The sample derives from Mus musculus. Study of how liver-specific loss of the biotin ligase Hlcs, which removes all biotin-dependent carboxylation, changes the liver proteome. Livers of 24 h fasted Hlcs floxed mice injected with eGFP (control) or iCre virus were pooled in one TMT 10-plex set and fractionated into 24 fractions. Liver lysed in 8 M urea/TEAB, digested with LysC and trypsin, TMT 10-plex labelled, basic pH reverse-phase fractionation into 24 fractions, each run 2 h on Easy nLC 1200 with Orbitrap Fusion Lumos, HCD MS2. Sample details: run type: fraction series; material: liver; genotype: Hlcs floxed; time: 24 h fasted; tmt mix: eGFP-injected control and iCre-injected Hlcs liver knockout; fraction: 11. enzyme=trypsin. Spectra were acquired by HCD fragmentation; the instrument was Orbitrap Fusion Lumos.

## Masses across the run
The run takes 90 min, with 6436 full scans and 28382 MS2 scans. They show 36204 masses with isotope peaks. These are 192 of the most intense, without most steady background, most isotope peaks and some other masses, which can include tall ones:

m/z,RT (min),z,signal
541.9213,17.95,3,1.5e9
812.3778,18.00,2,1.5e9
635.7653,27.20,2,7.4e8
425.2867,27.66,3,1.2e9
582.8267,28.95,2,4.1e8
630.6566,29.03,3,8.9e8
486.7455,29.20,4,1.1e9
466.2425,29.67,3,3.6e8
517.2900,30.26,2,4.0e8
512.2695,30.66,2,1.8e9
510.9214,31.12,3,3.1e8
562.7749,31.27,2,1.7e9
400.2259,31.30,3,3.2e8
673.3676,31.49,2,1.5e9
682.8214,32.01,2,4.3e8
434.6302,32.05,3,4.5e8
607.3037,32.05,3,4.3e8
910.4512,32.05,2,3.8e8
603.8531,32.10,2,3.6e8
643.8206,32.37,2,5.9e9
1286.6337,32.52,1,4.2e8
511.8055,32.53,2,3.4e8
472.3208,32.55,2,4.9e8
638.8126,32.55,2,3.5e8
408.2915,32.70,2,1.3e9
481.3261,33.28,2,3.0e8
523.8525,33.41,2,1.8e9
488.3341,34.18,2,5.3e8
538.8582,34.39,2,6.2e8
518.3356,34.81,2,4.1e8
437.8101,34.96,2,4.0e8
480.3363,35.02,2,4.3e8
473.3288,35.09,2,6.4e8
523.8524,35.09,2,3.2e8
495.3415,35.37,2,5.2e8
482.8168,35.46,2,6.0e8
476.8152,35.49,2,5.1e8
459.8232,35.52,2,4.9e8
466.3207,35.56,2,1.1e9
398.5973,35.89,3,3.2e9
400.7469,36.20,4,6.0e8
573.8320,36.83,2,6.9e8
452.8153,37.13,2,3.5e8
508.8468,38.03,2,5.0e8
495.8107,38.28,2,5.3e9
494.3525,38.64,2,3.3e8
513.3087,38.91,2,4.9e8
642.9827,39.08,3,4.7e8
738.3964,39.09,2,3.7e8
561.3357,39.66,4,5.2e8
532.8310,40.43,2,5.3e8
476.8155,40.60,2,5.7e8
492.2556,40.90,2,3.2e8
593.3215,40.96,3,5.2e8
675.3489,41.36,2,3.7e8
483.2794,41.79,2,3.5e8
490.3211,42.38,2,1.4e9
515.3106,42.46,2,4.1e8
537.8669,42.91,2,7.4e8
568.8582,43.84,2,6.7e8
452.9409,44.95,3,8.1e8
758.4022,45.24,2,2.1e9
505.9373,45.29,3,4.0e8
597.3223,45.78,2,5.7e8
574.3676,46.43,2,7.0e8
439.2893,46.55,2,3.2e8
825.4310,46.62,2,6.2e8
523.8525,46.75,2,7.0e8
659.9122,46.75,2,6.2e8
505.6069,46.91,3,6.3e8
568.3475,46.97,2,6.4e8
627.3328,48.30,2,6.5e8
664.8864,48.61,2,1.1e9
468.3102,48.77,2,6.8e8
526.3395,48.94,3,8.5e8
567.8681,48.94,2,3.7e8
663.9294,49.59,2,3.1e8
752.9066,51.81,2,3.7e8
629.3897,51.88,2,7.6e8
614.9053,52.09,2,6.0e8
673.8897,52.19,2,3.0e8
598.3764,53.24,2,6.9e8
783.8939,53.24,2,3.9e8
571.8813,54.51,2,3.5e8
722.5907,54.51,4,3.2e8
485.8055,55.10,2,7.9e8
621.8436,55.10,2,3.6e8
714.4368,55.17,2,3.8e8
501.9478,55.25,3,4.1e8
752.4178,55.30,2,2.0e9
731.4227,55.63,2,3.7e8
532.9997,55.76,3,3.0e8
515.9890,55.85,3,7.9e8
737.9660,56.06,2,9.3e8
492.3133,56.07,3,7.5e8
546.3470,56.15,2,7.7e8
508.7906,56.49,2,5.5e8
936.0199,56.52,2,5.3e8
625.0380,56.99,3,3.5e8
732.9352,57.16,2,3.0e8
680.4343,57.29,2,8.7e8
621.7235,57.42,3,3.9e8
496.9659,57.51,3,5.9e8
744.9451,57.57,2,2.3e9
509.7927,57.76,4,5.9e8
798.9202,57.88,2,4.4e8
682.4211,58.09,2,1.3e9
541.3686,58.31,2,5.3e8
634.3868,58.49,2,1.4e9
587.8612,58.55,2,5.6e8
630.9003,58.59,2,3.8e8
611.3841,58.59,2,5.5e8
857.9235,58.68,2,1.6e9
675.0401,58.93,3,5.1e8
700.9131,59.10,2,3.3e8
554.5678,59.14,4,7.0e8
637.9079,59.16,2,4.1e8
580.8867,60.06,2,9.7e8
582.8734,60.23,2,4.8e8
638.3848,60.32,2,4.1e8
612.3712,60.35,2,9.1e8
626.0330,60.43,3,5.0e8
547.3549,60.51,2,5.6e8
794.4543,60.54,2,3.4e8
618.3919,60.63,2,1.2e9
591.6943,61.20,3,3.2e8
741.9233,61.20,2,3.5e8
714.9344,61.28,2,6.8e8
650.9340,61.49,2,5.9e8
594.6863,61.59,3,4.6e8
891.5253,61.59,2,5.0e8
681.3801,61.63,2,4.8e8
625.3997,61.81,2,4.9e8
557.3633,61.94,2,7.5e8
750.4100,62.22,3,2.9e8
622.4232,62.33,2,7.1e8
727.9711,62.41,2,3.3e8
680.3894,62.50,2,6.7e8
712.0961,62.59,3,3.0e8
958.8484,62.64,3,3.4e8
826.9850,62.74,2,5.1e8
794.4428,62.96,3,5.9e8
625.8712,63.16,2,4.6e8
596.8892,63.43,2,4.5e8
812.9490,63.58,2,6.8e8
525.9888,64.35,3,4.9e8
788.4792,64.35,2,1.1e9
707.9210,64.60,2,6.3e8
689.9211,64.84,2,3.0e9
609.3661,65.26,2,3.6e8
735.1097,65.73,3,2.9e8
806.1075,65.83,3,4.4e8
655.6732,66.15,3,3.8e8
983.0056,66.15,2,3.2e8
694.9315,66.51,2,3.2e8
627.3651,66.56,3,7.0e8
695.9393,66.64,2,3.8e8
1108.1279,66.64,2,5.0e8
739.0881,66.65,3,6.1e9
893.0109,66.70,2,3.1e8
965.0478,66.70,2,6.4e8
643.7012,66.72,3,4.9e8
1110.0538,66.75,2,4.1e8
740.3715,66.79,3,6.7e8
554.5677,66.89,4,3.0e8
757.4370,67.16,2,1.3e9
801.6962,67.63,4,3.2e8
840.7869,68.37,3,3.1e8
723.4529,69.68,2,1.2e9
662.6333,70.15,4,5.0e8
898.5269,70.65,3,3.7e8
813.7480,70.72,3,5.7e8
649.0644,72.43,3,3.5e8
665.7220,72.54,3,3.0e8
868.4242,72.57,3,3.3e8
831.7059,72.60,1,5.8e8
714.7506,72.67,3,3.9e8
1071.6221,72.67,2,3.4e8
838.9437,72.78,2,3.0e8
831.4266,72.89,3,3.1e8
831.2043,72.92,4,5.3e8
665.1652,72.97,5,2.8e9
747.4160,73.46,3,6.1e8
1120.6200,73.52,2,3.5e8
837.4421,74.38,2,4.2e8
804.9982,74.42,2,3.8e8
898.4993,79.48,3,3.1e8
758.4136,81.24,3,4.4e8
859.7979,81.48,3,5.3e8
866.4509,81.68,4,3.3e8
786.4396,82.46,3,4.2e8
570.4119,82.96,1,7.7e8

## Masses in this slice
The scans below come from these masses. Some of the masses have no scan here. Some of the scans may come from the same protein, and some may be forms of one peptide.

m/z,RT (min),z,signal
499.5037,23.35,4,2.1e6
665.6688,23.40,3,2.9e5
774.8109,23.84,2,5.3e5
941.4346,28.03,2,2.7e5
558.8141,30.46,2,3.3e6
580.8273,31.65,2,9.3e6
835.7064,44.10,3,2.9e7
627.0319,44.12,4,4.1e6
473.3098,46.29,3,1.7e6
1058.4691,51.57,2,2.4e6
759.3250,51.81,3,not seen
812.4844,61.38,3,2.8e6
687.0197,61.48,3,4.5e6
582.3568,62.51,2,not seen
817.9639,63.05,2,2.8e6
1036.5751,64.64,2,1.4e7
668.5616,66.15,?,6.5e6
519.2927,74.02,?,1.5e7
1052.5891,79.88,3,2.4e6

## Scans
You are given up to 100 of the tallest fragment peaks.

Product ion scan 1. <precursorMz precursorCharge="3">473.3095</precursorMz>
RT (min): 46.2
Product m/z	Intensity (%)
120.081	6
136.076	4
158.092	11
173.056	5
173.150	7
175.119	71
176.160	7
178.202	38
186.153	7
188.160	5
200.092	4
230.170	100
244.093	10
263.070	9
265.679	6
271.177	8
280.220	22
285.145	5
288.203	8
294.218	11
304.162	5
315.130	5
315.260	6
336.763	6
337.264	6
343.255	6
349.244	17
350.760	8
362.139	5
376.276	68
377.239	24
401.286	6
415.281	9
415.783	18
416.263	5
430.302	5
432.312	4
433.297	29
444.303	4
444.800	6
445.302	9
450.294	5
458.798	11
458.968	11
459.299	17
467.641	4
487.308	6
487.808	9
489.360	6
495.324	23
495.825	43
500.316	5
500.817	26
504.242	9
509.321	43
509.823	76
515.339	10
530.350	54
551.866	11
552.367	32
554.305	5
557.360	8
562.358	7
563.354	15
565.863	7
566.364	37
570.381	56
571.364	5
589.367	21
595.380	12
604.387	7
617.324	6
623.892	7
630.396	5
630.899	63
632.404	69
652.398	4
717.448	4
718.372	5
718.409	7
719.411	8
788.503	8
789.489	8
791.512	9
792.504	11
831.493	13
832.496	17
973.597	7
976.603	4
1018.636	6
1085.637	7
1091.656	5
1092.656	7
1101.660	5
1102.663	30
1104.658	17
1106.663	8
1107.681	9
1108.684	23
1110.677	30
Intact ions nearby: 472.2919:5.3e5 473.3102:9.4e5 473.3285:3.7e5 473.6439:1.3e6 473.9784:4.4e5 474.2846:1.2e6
Ranking:
#1 (+229.16)-K(+229.16)LESTLIR, probability 0.99
From: Dipeptidyl peptidase 2 (Dpp7, Q9ET22)
Ions assigned: y1 175.12, y2 288.20, y3 401.29, y5 589.37, y6 718.41, y7 831.49, b1++ 294.22, b2++ 350.76, b3++ 415.28, b4++ 458.80, b5++ 509.32, b6++ 565.86, y1-NH3 158.09, y2-NH3 271.18, b5-H2O++ 500.32, intact tag 230.17

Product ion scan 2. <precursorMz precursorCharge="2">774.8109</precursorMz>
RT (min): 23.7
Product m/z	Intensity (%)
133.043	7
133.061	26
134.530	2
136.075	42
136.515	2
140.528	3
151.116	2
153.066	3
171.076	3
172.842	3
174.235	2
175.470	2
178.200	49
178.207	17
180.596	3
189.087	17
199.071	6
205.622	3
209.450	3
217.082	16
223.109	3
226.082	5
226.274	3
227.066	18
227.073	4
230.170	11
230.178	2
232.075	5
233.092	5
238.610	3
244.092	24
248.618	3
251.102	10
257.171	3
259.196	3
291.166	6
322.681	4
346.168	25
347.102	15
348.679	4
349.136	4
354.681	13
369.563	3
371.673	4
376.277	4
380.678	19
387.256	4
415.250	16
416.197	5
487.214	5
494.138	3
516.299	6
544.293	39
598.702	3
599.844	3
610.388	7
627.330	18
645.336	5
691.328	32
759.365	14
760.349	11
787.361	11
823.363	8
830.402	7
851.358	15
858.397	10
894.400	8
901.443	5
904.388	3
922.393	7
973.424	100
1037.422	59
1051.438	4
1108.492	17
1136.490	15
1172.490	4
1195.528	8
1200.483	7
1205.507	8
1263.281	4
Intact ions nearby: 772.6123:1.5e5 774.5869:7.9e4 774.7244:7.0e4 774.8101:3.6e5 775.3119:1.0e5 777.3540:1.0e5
Ranking:
#1 (+229.16)-GQEM(+15.99)C(+57.02)ADYSEN, probability 0.99
From: Vitamin D-binding protein (Gc, P21614)
Ions assigned: y1 133.06, y3 349.14, b2 415.25, b3 544.29, b4 691.33, b5 851.36, b6 922.39, b7 1037.42, b8 1200.48, y2-H2O 244.09, b4-CH4SO 627.33, b5-CH4SO 787.36, b6-CH4SO 858.40, b6-H2O 904.39, b7-CH4SO 973.42, b8-CH4SO 1136.49, a1 259.20, a2 387.26, a3 516.30, a5 823.36, a6 894.40, a8 1172.49, internal C(+57.02)AD 347.10, internal M(+15.99)C(+57.02)AD 494.14, Imm-C(cam) 133.04, Imm-Y 136.08, intact tag 230.17

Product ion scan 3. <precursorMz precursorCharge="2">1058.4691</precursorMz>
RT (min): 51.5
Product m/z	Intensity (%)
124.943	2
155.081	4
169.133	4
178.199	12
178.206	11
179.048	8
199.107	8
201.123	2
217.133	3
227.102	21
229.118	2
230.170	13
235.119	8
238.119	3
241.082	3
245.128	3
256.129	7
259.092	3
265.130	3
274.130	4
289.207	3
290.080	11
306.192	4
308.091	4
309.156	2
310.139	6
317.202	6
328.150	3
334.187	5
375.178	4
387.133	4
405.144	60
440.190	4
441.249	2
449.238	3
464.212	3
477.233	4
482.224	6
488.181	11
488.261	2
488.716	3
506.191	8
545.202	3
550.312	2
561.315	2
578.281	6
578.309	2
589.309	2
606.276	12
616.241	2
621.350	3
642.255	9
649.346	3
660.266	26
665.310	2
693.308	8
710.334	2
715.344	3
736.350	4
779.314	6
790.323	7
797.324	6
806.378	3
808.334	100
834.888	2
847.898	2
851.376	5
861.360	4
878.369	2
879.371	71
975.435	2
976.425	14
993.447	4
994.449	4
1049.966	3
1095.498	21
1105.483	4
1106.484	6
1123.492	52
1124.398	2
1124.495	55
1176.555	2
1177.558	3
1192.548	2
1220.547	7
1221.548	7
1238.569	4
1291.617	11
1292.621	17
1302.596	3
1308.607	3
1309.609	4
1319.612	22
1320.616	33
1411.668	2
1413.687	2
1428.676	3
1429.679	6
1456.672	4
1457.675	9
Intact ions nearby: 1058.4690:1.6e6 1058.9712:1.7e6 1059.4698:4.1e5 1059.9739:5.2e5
Ranking:
#1 (+229.16)-SC(+57.02)ESDAPFPVHPGTPEC(+57.02), probability 0.99
From: Vitamin D-binding protein (Gc, P21614)
Ions assigned: y1 179.05, y2 308.09, y3 405.14, y4 506.19, y6 660.27, y7 797.32, y9 993.45, y12 1308.61, b1 317.20, b2 477.23, b3 606.28, b4 693.31, b5 808.33, b6 879.37, b7 976.43, b8 1123.49, b9 1220.55, b10 1319.61, b11 1456.67, y2-H2O 290.08, y3-H2O 387.13, y4-H2O 488.18, y5-H2O 545.20, y6-H2O 642.26, y7-H2O 779.31, y9-H2O 975.44, b5-H2O 790.32, b6-H2O 861.36, b8-H2O 1105.48, a1 289.21, a2 449.24, a3 578.28, a4 665.31, a6 851.38, a8 1095.50, a9 1192.55, a10 1291.62, a11 1428.68, internal PG 155.08, internal TP 199.11, internal PF-CO 217.13, internal PE 227.10, internal HP 235.12, internal PGT-H2O 238.12, internal PF 245.13, internal PGT 256.13, internal TPE-H2O 310.14, internal TPE 328.15, internal PVH 334.19, internal PFPV 441.25, internal PGTPE 482.22, internal PVHPG 488.26, internal PFPVH 578.31, internal PVHPGT 589.31, intact tag 230.17, y9 iso1 994.45, b8 iso1 1124.50, b9 iso1 1221.55, a10 iso1 1292.62, y12 iso1 1309.61, b10 iso1 1320.62

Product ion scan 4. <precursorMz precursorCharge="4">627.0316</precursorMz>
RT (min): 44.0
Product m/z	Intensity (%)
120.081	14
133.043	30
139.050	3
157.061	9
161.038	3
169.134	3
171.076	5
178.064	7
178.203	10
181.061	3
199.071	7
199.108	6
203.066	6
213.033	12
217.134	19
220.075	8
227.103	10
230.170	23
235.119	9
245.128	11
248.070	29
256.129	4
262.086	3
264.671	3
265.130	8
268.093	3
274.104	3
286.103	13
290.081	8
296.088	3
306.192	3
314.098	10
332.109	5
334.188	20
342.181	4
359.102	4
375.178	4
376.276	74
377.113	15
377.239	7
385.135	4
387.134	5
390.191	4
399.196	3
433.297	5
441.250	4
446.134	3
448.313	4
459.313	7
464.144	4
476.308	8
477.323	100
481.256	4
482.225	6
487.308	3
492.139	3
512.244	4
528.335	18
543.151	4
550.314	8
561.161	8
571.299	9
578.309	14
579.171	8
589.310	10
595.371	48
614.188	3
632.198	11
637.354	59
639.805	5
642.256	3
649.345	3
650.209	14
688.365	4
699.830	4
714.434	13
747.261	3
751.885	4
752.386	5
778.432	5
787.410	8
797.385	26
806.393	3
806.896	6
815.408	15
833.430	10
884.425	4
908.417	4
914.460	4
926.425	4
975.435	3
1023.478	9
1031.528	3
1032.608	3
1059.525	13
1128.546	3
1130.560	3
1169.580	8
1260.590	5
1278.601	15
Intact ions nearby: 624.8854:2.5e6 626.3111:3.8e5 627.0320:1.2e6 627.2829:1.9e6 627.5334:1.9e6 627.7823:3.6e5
Ranking:
#1 SC(+57.02)ESDAPFPVHPGTPEC(+57.02)C(+57.02)TK(+229.16), probability 0.99
From: Vitamin D-binding protein (Gc, P21614)
Ions assigned: y1 376.28, y2 477.32, y3 637.35, y4 797.39, y4++ 399.20, y5 926.43, y6 1023.48, y6++ 512.24, y9 1278.60, y9++ 639.81, y12++ 806.39, b2 248.07, b3 377.11, b4 464.14, b5 579.17, b6 650.21, b7 747.26, y2-H2O 459.31, y4-H2O++ 390.19, y5-H2O 908.42, y9-H2O 1260.59, b3-H2O 359.10, b4-H2O 446.13, b5-H2O 561.16, b6-H2O 632.20, a2 220.08, internal TP 199.11, internal SD 203.07, internal PF-CO 217.13, internal PE 227.10, internal HP 235.12, internal PF 245.13, internal PGT 256.13, internal C(+57.02)T 262.09, internal SDA 274.10, internal C(+57.02)E 290.08, internal ESD-H2O 314.10, internal ESD 332.11, internal PVH 334.19, internal PFP 342.18, internal PEC(+57.02) 387.13, internal PFPV 441.25, internal FPVH 481.26, internal PGTPE 482.23, internal C(+57.02)ESD 492.14, internal PFPVH 578.31, internal PVHPGT 589.31, internal PGTPEC(+57.02) 642.26, Imm-F 120.08, Imm-C(cam) 133.04, intact tag 230.17, y12++ iso1 806.90

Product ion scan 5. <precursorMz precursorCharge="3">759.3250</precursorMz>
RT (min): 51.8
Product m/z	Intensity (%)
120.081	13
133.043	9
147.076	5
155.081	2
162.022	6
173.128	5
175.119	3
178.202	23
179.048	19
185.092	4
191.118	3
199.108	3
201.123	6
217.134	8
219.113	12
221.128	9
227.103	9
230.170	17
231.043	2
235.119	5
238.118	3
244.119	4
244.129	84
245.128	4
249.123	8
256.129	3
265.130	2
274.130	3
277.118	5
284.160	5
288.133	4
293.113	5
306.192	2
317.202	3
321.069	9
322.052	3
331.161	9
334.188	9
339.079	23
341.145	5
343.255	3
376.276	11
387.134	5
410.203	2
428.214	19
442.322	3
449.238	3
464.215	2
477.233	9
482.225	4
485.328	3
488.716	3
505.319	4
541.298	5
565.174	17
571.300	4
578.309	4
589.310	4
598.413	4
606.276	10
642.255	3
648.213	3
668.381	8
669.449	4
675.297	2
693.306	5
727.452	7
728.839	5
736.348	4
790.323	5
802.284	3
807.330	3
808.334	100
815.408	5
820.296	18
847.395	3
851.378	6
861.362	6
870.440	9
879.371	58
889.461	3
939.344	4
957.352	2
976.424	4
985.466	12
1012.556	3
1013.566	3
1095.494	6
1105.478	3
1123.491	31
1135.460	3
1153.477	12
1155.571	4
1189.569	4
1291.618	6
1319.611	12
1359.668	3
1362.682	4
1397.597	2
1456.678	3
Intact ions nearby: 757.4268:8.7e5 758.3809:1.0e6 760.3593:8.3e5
Relative to scan 3, the neutral mass is about 160.03 Da heavier. Recurring here: scan 3's b4, b5, b6, b7, b8, b10, b11 and y1. Moved by the same mass: that scan's y3 to 565.17 (y4 here), y6 to 820.30 (y7 here), y7 to 957.35 (y8 here), y9 to 1153.48 (y10 here).
Ranking:
#1 (+229.16)-SC(+57.02)ESDAPFPVHPGTPEC(+57.02)C(+57.02), probability 0.99
From: Vitamin D-binding protein (Gc, P21614)
Ions assigned: y1 179.05, y2 339.08, y4 565.17, y7 820.30, y8 957.35, y10 1153.48, y12 1397.60, b1 317.20, b2 477.23, b3 606.28, b4 693.31, b5 808.33, b6 879.37, b7 976.42, b8 1123.49, b10 1319.61, b11 1456.68, b11++ 728.84, y2-H2O 321.07, y5-H2O 648.21, y7-H2O 802.28, y8-H2O 939.34, y10-H2O 1135.46, b4-H2O 675.30, b5-H2O 790.32, b6-H2O 861.36, b8-H2O 1105.48, b14-H2O++ 847.40, a2 449.24, a6 851.38, a8 1095.49, a10 1291.62, internal PG 155.08, internal TP 199.11, internal PF-CO 217.13, internal PE 227.10, internal HP 235.12, internal PGT-H2O 238.12, internal PF 245.13, internal PGT 256.13, internal PVH 334.19, internal PEC(+57.02) 387.13, internal PGTPE 482.23, internal PFPVH 578.31, internal PVHPGT 589.31, internal PGTPEC(+57.02) 642.26, Imm-F 120.08, Imm-C(cam) 133.04, intact tag 230.17

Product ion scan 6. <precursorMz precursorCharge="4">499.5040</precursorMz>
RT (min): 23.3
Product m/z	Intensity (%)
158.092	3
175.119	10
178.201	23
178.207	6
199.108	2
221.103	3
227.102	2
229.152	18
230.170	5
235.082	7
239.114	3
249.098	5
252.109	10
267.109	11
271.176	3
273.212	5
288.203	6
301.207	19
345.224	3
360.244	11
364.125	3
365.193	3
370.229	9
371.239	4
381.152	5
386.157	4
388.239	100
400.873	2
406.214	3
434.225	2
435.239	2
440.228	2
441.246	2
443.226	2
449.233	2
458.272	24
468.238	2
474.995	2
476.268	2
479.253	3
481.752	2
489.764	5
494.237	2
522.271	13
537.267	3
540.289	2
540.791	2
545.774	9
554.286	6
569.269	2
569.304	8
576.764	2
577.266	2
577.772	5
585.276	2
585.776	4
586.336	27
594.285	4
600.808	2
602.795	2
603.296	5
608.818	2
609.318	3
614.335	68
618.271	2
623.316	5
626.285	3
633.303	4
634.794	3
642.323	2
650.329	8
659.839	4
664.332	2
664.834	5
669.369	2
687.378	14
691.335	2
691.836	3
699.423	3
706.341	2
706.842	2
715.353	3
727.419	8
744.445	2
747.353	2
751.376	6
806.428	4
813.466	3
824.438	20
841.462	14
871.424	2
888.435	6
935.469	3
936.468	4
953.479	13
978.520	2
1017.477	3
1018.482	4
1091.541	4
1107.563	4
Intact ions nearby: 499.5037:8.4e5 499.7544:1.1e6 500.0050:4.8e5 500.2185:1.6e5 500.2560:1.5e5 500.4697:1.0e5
Ranking:
#1 (+229.16)-ASPELNHEHTQSM(+15.99)LR, probability 0.99
From: Acetyl-CoA carboxylase 2 (Acacb, E9Q4Z2)
Ions assigned: y1 175.12, y2 288.20, y3 435.24, y4 522.27, y5 650.33, y6 751.38, y7 888.44, y8 1017.48, y9++ 577.77, y10++ 634.79, y11++ 691.34, b1 301.21, b2 388.24, b4 614.34, b5 727.42, b6 841.46, b7 978.52, b7++ 489.76, b8 1107.56, b8++ 554.29, y1-NH3 158.09, y2-NH3 271.18, y3-CH4SO 371.24, y4-CH4SO 458.27, y5-NH3 633.30, y6-CH4SO 687.38, y8-CH4SO 953.48, y10-CH4SO++ 602.80, y10-NH3++ 626.29, b2-H2O 370.23, b6-NH3 824.44, b8-NH3++ 545.77, b10-H2O++ 664.33, a1 273.21, a2 360.24, a4 586.34, a5 699.42, a6 813.47, internal PE-CO 199.11, internal HT-H2O 221.10, internal PE 227.10, internal HT 239.11, internal HE-H2O 249.10, internal NH 252.11, internal HE 267.11, internal LNH 365.19, internal NHE 381.15, internal ELNH 494.24, intact tag 230.17, y11++ iso1 691.84, y8 iso1 1018.48

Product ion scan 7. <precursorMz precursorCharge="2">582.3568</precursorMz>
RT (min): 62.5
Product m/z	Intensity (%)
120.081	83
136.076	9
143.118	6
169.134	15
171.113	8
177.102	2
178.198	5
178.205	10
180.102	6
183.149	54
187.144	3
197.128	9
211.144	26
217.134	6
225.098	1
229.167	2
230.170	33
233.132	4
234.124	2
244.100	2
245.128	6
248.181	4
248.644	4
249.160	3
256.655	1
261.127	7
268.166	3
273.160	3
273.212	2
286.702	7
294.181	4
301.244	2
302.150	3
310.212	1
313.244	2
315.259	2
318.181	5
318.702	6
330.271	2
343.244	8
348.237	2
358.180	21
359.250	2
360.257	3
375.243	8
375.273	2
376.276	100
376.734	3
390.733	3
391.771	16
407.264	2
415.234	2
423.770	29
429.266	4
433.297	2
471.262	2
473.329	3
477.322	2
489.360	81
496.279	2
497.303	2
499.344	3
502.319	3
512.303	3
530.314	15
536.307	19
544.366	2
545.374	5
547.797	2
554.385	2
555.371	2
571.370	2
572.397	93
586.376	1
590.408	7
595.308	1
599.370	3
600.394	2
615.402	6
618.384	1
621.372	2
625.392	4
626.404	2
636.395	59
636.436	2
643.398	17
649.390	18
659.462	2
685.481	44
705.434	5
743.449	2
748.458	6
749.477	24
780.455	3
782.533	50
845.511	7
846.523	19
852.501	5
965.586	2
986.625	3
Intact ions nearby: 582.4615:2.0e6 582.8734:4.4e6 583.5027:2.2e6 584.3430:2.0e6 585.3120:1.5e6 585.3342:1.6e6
Ranking:
#1 IGFPLM(+15.99)IK(+229.16), probability 0.99
From: Acetyl-CoA carboxylase 2 (Acacb, E9Q4Z2)
Ions assigned: y1 376.28, y2 489.36, y3 636.40, y4 749.48, y4++ 375.24, y5++ 423.77, y6++ 497.30, b2 171.11, b3 318.18, b4 415.23, y1-NH3 359.25, y3-CH4SO 572.40, y3-H2O 618.38, y4-CH4SO 685.48, y4-CH4SO++ 343.24, y5-CH4SO 782.53, y5-CH4SO++ 391.77, y7-CH4SO 986.63, a2 143.12, internal GFP 302.15, internal PLM(+15.99) 358.18, internal PLM(+15.99)I 471.26, Imm-F 120.08, intact tag 230.17

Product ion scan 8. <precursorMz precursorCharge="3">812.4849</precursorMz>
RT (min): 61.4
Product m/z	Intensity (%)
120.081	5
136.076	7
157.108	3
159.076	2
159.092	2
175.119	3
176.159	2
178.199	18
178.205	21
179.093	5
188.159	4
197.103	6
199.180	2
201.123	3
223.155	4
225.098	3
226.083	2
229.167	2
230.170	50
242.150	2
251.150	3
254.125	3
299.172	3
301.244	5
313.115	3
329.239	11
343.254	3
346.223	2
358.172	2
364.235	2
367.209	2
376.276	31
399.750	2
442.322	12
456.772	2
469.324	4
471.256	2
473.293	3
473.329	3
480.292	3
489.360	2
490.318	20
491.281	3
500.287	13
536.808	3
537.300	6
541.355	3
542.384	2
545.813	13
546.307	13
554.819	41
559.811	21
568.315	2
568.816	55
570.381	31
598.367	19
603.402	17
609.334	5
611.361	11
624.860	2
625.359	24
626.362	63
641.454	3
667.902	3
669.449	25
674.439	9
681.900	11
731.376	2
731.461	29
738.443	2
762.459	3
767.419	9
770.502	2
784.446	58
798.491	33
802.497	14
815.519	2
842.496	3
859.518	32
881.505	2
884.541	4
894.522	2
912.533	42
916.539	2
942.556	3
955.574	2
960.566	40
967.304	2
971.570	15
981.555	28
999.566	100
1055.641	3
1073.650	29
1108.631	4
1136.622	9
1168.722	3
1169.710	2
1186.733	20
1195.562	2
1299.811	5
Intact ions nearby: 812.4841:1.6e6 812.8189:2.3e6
Ranking:
#1 (+229.16)-VIQVENSHIILTGAGALNK(+229.16), probability 0.99
From: Acetyl-CoA carboxylase 2 (Acacb, E9Q4Z2)
Ions assigned: y1 376.28, y2 490.32, y3 603.40, y4 674.44, y5 731.46, y6 802.50, y7 859.52, y8 960.57, y9 1073.65, y10 1186.73, y11 1299.81, y13++ 762.46, b1 329.24, b2 442.32, b3 570.38, b4 669.45, b5 798.49, b6 912.53, b7 999.57, b8 1136.62, b8++ 568.82, b9++ 625.36, b10++ 681.90, b11++ 738.44, b15++ 881.51, y2-NH3 473.29, y7-NH3 842.50, y8-H2O 942.56, y9-H2O 1055.64, y10-H2O 1168.72, y10-NH3 1169.71, b6-H2O 894.52, b7-H2O 981.56, b8-H2O++ 559.81, a1 301.24, a3 542.38, a4 641.45, a5 770.50, a6 884.54, a7 971.57, a8 1108.63, internal TG 159.08, internal SH-CO 197.10, internal HI-CO 223.16, internal SH 225.10, internal IQ 242.15, internal HI 251.15, internal ALN 299.17, internal HII 364.24, intact tag 230.17

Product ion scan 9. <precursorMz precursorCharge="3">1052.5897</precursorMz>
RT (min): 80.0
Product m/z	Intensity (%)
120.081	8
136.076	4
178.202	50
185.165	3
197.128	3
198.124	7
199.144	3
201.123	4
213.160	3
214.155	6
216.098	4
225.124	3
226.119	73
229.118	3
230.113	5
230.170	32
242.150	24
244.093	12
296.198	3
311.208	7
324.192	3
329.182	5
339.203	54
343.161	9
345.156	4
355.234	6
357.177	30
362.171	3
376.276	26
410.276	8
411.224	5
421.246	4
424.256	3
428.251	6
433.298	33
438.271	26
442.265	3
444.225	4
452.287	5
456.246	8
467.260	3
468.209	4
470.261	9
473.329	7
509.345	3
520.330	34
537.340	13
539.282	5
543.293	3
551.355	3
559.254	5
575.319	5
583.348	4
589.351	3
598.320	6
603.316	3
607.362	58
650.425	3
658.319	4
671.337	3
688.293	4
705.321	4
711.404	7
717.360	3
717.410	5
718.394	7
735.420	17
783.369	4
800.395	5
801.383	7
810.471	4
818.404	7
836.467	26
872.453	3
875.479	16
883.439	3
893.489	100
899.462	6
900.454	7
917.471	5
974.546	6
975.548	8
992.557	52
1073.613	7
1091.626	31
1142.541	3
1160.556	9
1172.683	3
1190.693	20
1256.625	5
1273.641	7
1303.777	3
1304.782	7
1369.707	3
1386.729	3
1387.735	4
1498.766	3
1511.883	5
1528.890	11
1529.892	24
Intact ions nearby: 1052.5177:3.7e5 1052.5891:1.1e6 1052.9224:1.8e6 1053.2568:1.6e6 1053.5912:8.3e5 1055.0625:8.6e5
Ranking:
#1 LQDVFNTVGADIIQLPQIVVVGTQSSGK(+229.16), probability 0.99
From: Dynamin-1-like protein (Dnm1l, Q8K1M6)
Ions assigned: y1 376.28, y2 433.30, y3 520.33, y4 607.36, y5 735.42, y6 836.47, y7 893.49, y8 992.56, y9 1091.63, y10 1190.69, y11 1303.78, y13 1528.89, b2 242.15, b3 357.18, b4 456.25, b5 603.32, b6 717.36, b7 818.40, b8 917.47, b11 1160.56, b12 1273.64, b13 1386.73, y4-H2O 589.35, y5-H2O 717.41, y5-NH3 718.39, y7-H2O 875.48, y8-H2O 974.55, y9-H2O 1073.61, y10-H2O 1172.68, b2-NH3 225.12, b7-H2O 800.40, b7-NH3 801.38, b8-H2O 899.46, b8-NH3 900.45, b11-H2O 1142.54, b12-NH3 1256.63, b13-NH3 1369.71, a2 214.16, a3 329.18, a4 428.25, a5 575.32, internal IV-CO 185.17, internal PQ-CO 198.12, internal VV 199.14, internal TV 201.12, internal IV 213.16, internal NT 216.10, internal PQ 226.12, internal DI 229.12, internal TQ 230.11, internal QD 244.09, internal QLP 339.20, internal QDV 343.16, internal IIQ 355.23, internal DVF 362.17, internal PQIV 438.27, internal IQLP 452.29, internal QLPQ 467.26, internal DIIQ 470.26, internal PQIVV 537.34, Imm-F 120.08, intact tag 230.17, b13 iso1 1387.74

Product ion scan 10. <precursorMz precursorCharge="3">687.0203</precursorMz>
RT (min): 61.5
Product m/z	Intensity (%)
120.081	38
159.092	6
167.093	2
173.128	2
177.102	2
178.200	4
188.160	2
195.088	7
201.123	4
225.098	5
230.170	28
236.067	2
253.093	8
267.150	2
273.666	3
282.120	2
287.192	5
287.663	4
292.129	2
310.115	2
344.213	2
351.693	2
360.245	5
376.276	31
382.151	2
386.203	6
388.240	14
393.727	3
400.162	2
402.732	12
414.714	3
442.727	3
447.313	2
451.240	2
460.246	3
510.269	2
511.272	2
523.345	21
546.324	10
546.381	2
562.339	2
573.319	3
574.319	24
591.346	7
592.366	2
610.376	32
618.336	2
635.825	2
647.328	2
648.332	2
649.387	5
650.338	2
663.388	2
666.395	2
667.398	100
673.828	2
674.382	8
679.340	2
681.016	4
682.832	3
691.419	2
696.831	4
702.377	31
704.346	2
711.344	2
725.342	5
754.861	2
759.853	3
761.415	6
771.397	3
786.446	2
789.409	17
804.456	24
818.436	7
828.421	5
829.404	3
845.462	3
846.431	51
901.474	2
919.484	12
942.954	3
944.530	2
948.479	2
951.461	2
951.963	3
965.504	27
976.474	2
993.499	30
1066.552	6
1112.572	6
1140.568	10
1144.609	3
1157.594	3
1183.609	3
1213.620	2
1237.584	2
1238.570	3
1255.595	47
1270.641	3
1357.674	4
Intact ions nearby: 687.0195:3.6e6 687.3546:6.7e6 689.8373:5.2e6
Ranking:
#1 (+229.16)-GTWQSGFFDHGSFK(+229.16), probability 0.99
From: Acetyl-CoA carboxylase 2 (Acacb, E9Q4Z2)
Ions assigned: y1 376.28, y2 523.35, y3 610.38, y4 667.40, y5 804.46, y5++ 402.73, y6 919.48, y6++ 460.25, y7 1066.55, y8 1213.62, y9 1270.64, y9++ 635.83, y10 1357.67, y10++ 679.34, b1 287.19, b2 388.24, b3 574.32, b4 702.38, b5 789.41, b6 846.43, b7 993.50, b8 1140.57, b9 1255.60, b10++ 696.83, b11++ 725.34, y3-H2O 592.37, y4-H2O 649.39, y5-H2O 786.45, y5-H2O++ 393.73, y6-H2O 901.47, y6-H2O++ 451.24, b5-H2O 771.40, b6-H2O 828.42, b6-NH3 829.40, b7-NH3 976.47, b9-H2O 1237.58, b9-NH3 1238.57, b12-H2O++ 759.85, a2 360.25, a3 546.32, a4 674.38, a5 761.42, a6 818.44, a7 965.50, a8 1112.57, precursor-H2O+++ 681.02, internal HG-CO 167.09, internal HG 195.09, internal DH-CO 225.10, internal DH 253.09, internal HGS 282.12, internal SGF 292.13, internal DHG 310.12, internal FDH 400.16, Imm-F 120.08, Imm-W 159.09, intact tag 230.17

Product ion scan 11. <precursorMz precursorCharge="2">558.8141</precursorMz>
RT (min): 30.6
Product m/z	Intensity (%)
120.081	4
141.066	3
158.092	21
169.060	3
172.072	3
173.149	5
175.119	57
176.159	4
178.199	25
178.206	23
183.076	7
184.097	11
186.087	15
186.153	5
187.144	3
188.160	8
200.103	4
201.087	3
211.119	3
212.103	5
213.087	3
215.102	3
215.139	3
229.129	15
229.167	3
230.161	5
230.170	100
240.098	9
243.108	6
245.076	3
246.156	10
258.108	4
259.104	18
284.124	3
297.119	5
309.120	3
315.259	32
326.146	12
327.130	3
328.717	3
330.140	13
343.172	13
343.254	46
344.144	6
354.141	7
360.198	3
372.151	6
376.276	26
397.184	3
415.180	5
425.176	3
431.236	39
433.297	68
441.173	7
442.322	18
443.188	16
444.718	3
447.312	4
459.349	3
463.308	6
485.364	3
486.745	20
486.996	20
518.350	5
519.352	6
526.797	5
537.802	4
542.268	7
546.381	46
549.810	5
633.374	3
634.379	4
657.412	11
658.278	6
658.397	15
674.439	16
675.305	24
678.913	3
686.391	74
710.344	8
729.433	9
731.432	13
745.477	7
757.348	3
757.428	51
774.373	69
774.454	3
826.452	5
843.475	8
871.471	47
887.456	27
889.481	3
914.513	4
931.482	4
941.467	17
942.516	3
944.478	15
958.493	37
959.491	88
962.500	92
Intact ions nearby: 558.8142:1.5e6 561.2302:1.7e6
Ranking:
#1 (+229.16)-IVDEANAR, probability 0.99
From: Dual specificity protein phosphatase 23 (Dusp23, Q6NT99)
Ions assigned: y1 175.12, y2 246.16, y3 360.20, y4 431.24, y6 675.31, y7 774.37, b1 343.25, b2 442.32, b4 686.39, b5 757.43, b6 871.47, b7 942.52, y1-NH3 158.09, y2-NH3 229.13, y3-NH3 343.17, y5-H2O 542.27, y6-NH3 658.28, y7-NH3 757.35, a1 315.26, a4 658.40, a5 729.43, a6 843.48, a7 914.51, precursor-H2O++ 549.81, internal VDE 344.14, internal VDEA 415.18, intact tag 230.17

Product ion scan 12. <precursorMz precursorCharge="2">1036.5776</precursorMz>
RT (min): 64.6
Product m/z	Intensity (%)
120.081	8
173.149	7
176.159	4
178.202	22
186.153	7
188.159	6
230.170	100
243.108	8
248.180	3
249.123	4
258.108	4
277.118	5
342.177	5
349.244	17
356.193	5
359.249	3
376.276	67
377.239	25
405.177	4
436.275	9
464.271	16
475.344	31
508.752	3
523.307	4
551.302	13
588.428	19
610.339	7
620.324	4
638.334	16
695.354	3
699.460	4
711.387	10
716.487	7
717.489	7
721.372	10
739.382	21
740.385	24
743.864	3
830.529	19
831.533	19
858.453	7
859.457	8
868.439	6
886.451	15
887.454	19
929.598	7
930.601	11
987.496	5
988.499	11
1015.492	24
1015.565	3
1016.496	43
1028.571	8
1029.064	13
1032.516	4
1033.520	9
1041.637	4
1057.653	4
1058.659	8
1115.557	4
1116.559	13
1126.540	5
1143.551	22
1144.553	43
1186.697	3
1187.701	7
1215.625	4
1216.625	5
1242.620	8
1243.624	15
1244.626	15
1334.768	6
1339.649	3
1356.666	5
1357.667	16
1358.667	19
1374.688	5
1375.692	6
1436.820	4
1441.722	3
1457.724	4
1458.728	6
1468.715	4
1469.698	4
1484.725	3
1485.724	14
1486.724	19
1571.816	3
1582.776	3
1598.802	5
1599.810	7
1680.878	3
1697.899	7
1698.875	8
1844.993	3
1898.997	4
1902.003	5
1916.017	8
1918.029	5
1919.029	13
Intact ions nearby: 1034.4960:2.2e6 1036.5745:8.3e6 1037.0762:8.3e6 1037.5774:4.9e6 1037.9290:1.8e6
Ranking:
#1 (+229.16)-FSSSTFEQVNQLVK(+229.16), probability 0.99
From: Vitamin D-binding protein (Gc, P21614)
Ions assigned: y1 376.28, y2 475.34, y3 588.43, y4 716.49, y5 830.53, y6 929.60, y7 1057.65, y8 1186.70, b1 377.24, b2 464.27, b3 551.30, b4 638.33, b5 739.38, b6 886.45, b7 1015.49, b8 1143.55, b9 1242.62, b10 1356.67, b11 1484.73, y1-NH3 359.25, y4-NH3 699.46, b4-H2O 620.32, b5-H2O 721.37, b6-H2O 868.44, a1 349.24, a2 436.28, a3 523.31, a4 610.34, a5 711.39, a6 858.45, a7 987.50, a8 1115.56, internal QVN 342.18, internal NQL 356.19, internal FEQ 405.18, Imm-F 120.08, intact tag 230.17, y5 iso1 831.53, a6 iso1 859.46

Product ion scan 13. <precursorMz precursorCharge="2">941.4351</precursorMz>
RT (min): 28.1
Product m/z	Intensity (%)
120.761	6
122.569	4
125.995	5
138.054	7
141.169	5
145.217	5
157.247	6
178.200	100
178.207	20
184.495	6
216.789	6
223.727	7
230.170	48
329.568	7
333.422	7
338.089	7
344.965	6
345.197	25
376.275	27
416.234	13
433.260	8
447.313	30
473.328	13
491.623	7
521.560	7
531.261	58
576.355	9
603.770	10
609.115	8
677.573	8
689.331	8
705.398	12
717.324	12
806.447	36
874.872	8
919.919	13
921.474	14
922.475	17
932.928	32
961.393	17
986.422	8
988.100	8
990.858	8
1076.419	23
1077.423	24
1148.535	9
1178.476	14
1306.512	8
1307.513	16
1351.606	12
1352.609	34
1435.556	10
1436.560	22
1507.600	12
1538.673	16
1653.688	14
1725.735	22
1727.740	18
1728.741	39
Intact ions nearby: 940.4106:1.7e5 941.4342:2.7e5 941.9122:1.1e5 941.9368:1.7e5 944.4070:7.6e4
Ranking:
#1 (+229.16)-DADGEEDDTEEAK(+229.16), probability 0.99
From: RNA helicase aquarius (Aqr, Q8CFQ3)
Ions assigned: y1 376.28, y2 447.31, y3 576.36, y4 705.40, y5 806.45, y6 921.47, y10 1351.61, b1 345.20, b2 416.23, b3 531.26, b5 717.32, b7 961.39, b8 1076.42, b10 1306.51, b11 1435.56, a5 689.33, precursor-NH3++ 932.93, intact tag 230.17, b8 iso1 1077.42

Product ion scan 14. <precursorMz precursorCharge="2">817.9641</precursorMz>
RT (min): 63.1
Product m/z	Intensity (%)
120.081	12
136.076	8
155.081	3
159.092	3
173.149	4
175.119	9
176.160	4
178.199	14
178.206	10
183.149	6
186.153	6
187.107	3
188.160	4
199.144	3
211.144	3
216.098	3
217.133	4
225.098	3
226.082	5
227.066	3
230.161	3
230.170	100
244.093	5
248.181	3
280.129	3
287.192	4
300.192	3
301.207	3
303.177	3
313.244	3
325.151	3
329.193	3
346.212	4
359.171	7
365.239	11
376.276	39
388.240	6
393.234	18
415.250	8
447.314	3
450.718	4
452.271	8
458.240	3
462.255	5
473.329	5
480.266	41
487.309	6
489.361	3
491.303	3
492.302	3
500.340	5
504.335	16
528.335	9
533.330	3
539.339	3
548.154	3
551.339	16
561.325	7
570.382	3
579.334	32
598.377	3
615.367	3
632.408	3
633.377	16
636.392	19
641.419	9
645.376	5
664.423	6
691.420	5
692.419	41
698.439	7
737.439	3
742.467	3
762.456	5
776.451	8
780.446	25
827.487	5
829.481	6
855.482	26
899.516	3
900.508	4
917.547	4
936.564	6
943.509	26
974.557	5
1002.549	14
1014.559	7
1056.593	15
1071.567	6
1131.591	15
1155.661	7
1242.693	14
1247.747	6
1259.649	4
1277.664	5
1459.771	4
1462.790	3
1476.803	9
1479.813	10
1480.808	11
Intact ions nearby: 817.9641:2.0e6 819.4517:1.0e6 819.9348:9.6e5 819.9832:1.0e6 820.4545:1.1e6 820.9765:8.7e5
Ranking:
#1 (+229.16)-YSVLYFEQK(+229.16), probability 0.99
From: Lysosomal Pro-X carboxypeptidase (Prcp, Q7TMR0)
Ions assigned: y1 376.28, y2 504.34, y3 633.38, y4 780.45, y5 943.51, y6 1056.59, y7 1155.66, y8 1242.69, b1 393.23, b2 480.27, b3 579.33, b4 692.42, b5 855.48, b6 1002.55, b7 1131.59, b8 1259.65, y2-NH3 487.31, y3-H2O 615.37, b2-H2O 462.26, b3-H2O 561.33, a1 365.24, a2 452.27, a3 551.34, a4 664.42, a5 827.49, a6 974.56, internal SV 187.11, internal SVL 300.19, Imm-F 120.08, Imm-Y 136.08, intact tag 230.17

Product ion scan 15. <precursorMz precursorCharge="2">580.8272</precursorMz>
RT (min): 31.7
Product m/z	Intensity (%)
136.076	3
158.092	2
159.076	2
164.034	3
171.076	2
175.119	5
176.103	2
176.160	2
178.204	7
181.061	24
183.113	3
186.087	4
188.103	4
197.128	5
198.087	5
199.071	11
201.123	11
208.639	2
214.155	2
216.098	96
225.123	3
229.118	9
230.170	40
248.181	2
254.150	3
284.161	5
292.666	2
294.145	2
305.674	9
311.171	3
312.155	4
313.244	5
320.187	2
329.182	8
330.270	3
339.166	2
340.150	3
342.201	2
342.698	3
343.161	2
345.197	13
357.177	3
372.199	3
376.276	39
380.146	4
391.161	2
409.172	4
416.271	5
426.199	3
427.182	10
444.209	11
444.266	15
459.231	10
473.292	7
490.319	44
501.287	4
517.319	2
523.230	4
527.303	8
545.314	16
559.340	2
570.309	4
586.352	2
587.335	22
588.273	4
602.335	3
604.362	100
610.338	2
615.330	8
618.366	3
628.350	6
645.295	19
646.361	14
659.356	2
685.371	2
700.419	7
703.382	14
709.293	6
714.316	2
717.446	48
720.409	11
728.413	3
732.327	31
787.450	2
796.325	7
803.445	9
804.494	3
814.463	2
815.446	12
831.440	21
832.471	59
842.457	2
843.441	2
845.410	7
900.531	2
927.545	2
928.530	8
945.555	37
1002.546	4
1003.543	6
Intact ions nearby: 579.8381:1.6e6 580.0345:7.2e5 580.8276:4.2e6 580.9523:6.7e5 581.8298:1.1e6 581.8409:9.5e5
Ranking:
#1 SQLDINNK(+229.16), probability 0.99
From: Dynamin-1-like protein (Dnm1l, Q8K1M6)
Ions assigned: y1 376.28, y2 490.32, y3 604.36, y4 717.45, y5 832.47, y6 945.56, b2 216.10, b3 329.18, b4 444.21, y2-NH3 473.29, y3-H2O 586.35, y3-NH3 587.34, y4-NH3 700.42, y5-H2O 814.46, y5-NH3 815.45, y6-H2O 927.55, y6-NH3 928.53, b2-H2O 198.09, b2-NH3 199.07, b3-H2O 311.17, b3-NH3 312.16, b4-H2O 426.20, b4-NH3 427.18, a2 188.10, internal LD-CO 201.12, internal LD 229.12, internal LDI 342.20, internal DIN 343.16, internal QLD 357.18, intact tag 230.17

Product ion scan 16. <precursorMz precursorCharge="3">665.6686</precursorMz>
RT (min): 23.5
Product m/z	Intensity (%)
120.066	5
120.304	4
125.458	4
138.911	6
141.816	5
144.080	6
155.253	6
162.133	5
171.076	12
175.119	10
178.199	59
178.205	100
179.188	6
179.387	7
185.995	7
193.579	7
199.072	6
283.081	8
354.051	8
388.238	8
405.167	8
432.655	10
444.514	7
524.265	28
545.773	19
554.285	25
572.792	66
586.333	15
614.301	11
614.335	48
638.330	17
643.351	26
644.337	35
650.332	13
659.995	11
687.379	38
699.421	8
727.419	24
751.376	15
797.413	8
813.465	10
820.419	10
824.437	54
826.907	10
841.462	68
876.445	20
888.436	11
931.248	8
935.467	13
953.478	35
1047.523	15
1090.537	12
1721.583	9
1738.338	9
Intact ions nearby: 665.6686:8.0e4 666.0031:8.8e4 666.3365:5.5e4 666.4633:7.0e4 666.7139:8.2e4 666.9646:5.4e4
The same neutral mass as scan 6, in a different charge state and at about the same time. The peaks in common include that scan's b4, b5, b6, b8++, y1, y5, y6 and y7.
Ranking:
#1 (+229.16)-ASPELNHEHTQSM(+15.99)LR, probability 0.99
From: Acetyl-CoA carboxylase 2 (Acacb, E9Q4Z2)
Ions assigned: y1 175.12, y5 650.33, y6 751.38, y7 888.44, b2 388.24, b4 614.34, b5 727.42, b6 841.46, b8++ 554.29, y5-CH4SO 586.33, y6-CH4SO 687.38, y8-CH4SO 953.48, b6-NH3 824.44, b8-NH3 1090.54, b8-NH3++ 545.77, b9-NH3++ 614.30, a5 699.42, a6 813.47, precursor-CH4SO+++ 644.34, precursor-NH3+++ 660.00

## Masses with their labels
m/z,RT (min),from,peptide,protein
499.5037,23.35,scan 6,(+229.16)-ASPELNHEHTQSM(+15.99)LR,Acacb
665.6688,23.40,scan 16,(+229.16)-ASPELNHEHTQSM(+15.99)LR,Acacb
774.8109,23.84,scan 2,(+229.16)-GQEM(+15.99)C(+57.02)ADYSEN,Gc
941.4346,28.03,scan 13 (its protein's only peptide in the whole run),(+229.16)-DADGEEDDTEEAK(+229.16),Aqr (rests on one peptide)
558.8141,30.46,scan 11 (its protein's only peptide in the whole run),(+229.16)-IVDEANAR,Dusp23 (rests on one peptide)
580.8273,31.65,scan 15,SQLDINNK(+229.16),Dnm1l
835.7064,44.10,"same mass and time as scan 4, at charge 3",SC(+57.02)ESDAPFPVHPGTPEC(+57.02)C(+57.02)TK(+229.16),Gc
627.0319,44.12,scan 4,SC(+57.02)ESDAPFPVHPGTPEC(+57.02)C(+57.02)TK(+229.16),Gc
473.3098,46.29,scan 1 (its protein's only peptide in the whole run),(+229.16)-K(+229.16)LESTLIR,Dpp7 (rests on one peptide)
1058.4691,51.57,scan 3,(+229.16)-SC(+57.02)ESDAPFPVHPGTPEC(+57.02),Gc
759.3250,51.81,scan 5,(+229.16)-SC(+57.02)ESDAPFPVHPGTPEC(+57.02)C(+57.02),Gc
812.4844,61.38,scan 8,(+229.16)-VIQVENSHIILTGAGALNK(+229.16),Acacb
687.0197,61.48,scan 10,(+229.16)-GTWQSGFFDHGSFK(+229.16),Acacb
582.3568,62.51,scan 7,IGFPLM(+15.99)IK(+229.16),Acacb
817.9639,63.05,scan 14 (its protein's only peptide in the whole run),(+229.16)-YSVLYFEQK(+229.16),Prcp (rests on one peptide)
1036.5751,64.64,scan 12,(+229.16)-FSSSTFEQVNQLVK(+229.16),Gc
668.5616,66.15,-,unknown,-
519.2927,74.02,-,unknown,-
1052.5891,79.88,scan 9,LQDVFNTVGADIIQLPQIVVVGTQSSGK(+229.16),Dnm1l

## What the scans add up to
- Scans 2, 3, 4, 5 and 12: 5 peptides of Vitamin D-binding protein (Gc, P21614). These scans cover residues 52-65, 95-114 and 403-413 of its 476 residues.
- Scans 6, 7, 8, 10 and 16: 4 peptides of Acetyl-CoA carboxylase 2 (Acacb, E9Q4Z2). These scans cover residues 437-444, 1939-1957, 2049-2062 and 2336-2350 of its 2448 residues.
- Scans 9 and 15: 2 peptides of Dynamin-1-like protein (Dnm1l, Q8K1M6). These scans cover residues 11-38 and 248-255 of its 736 residues.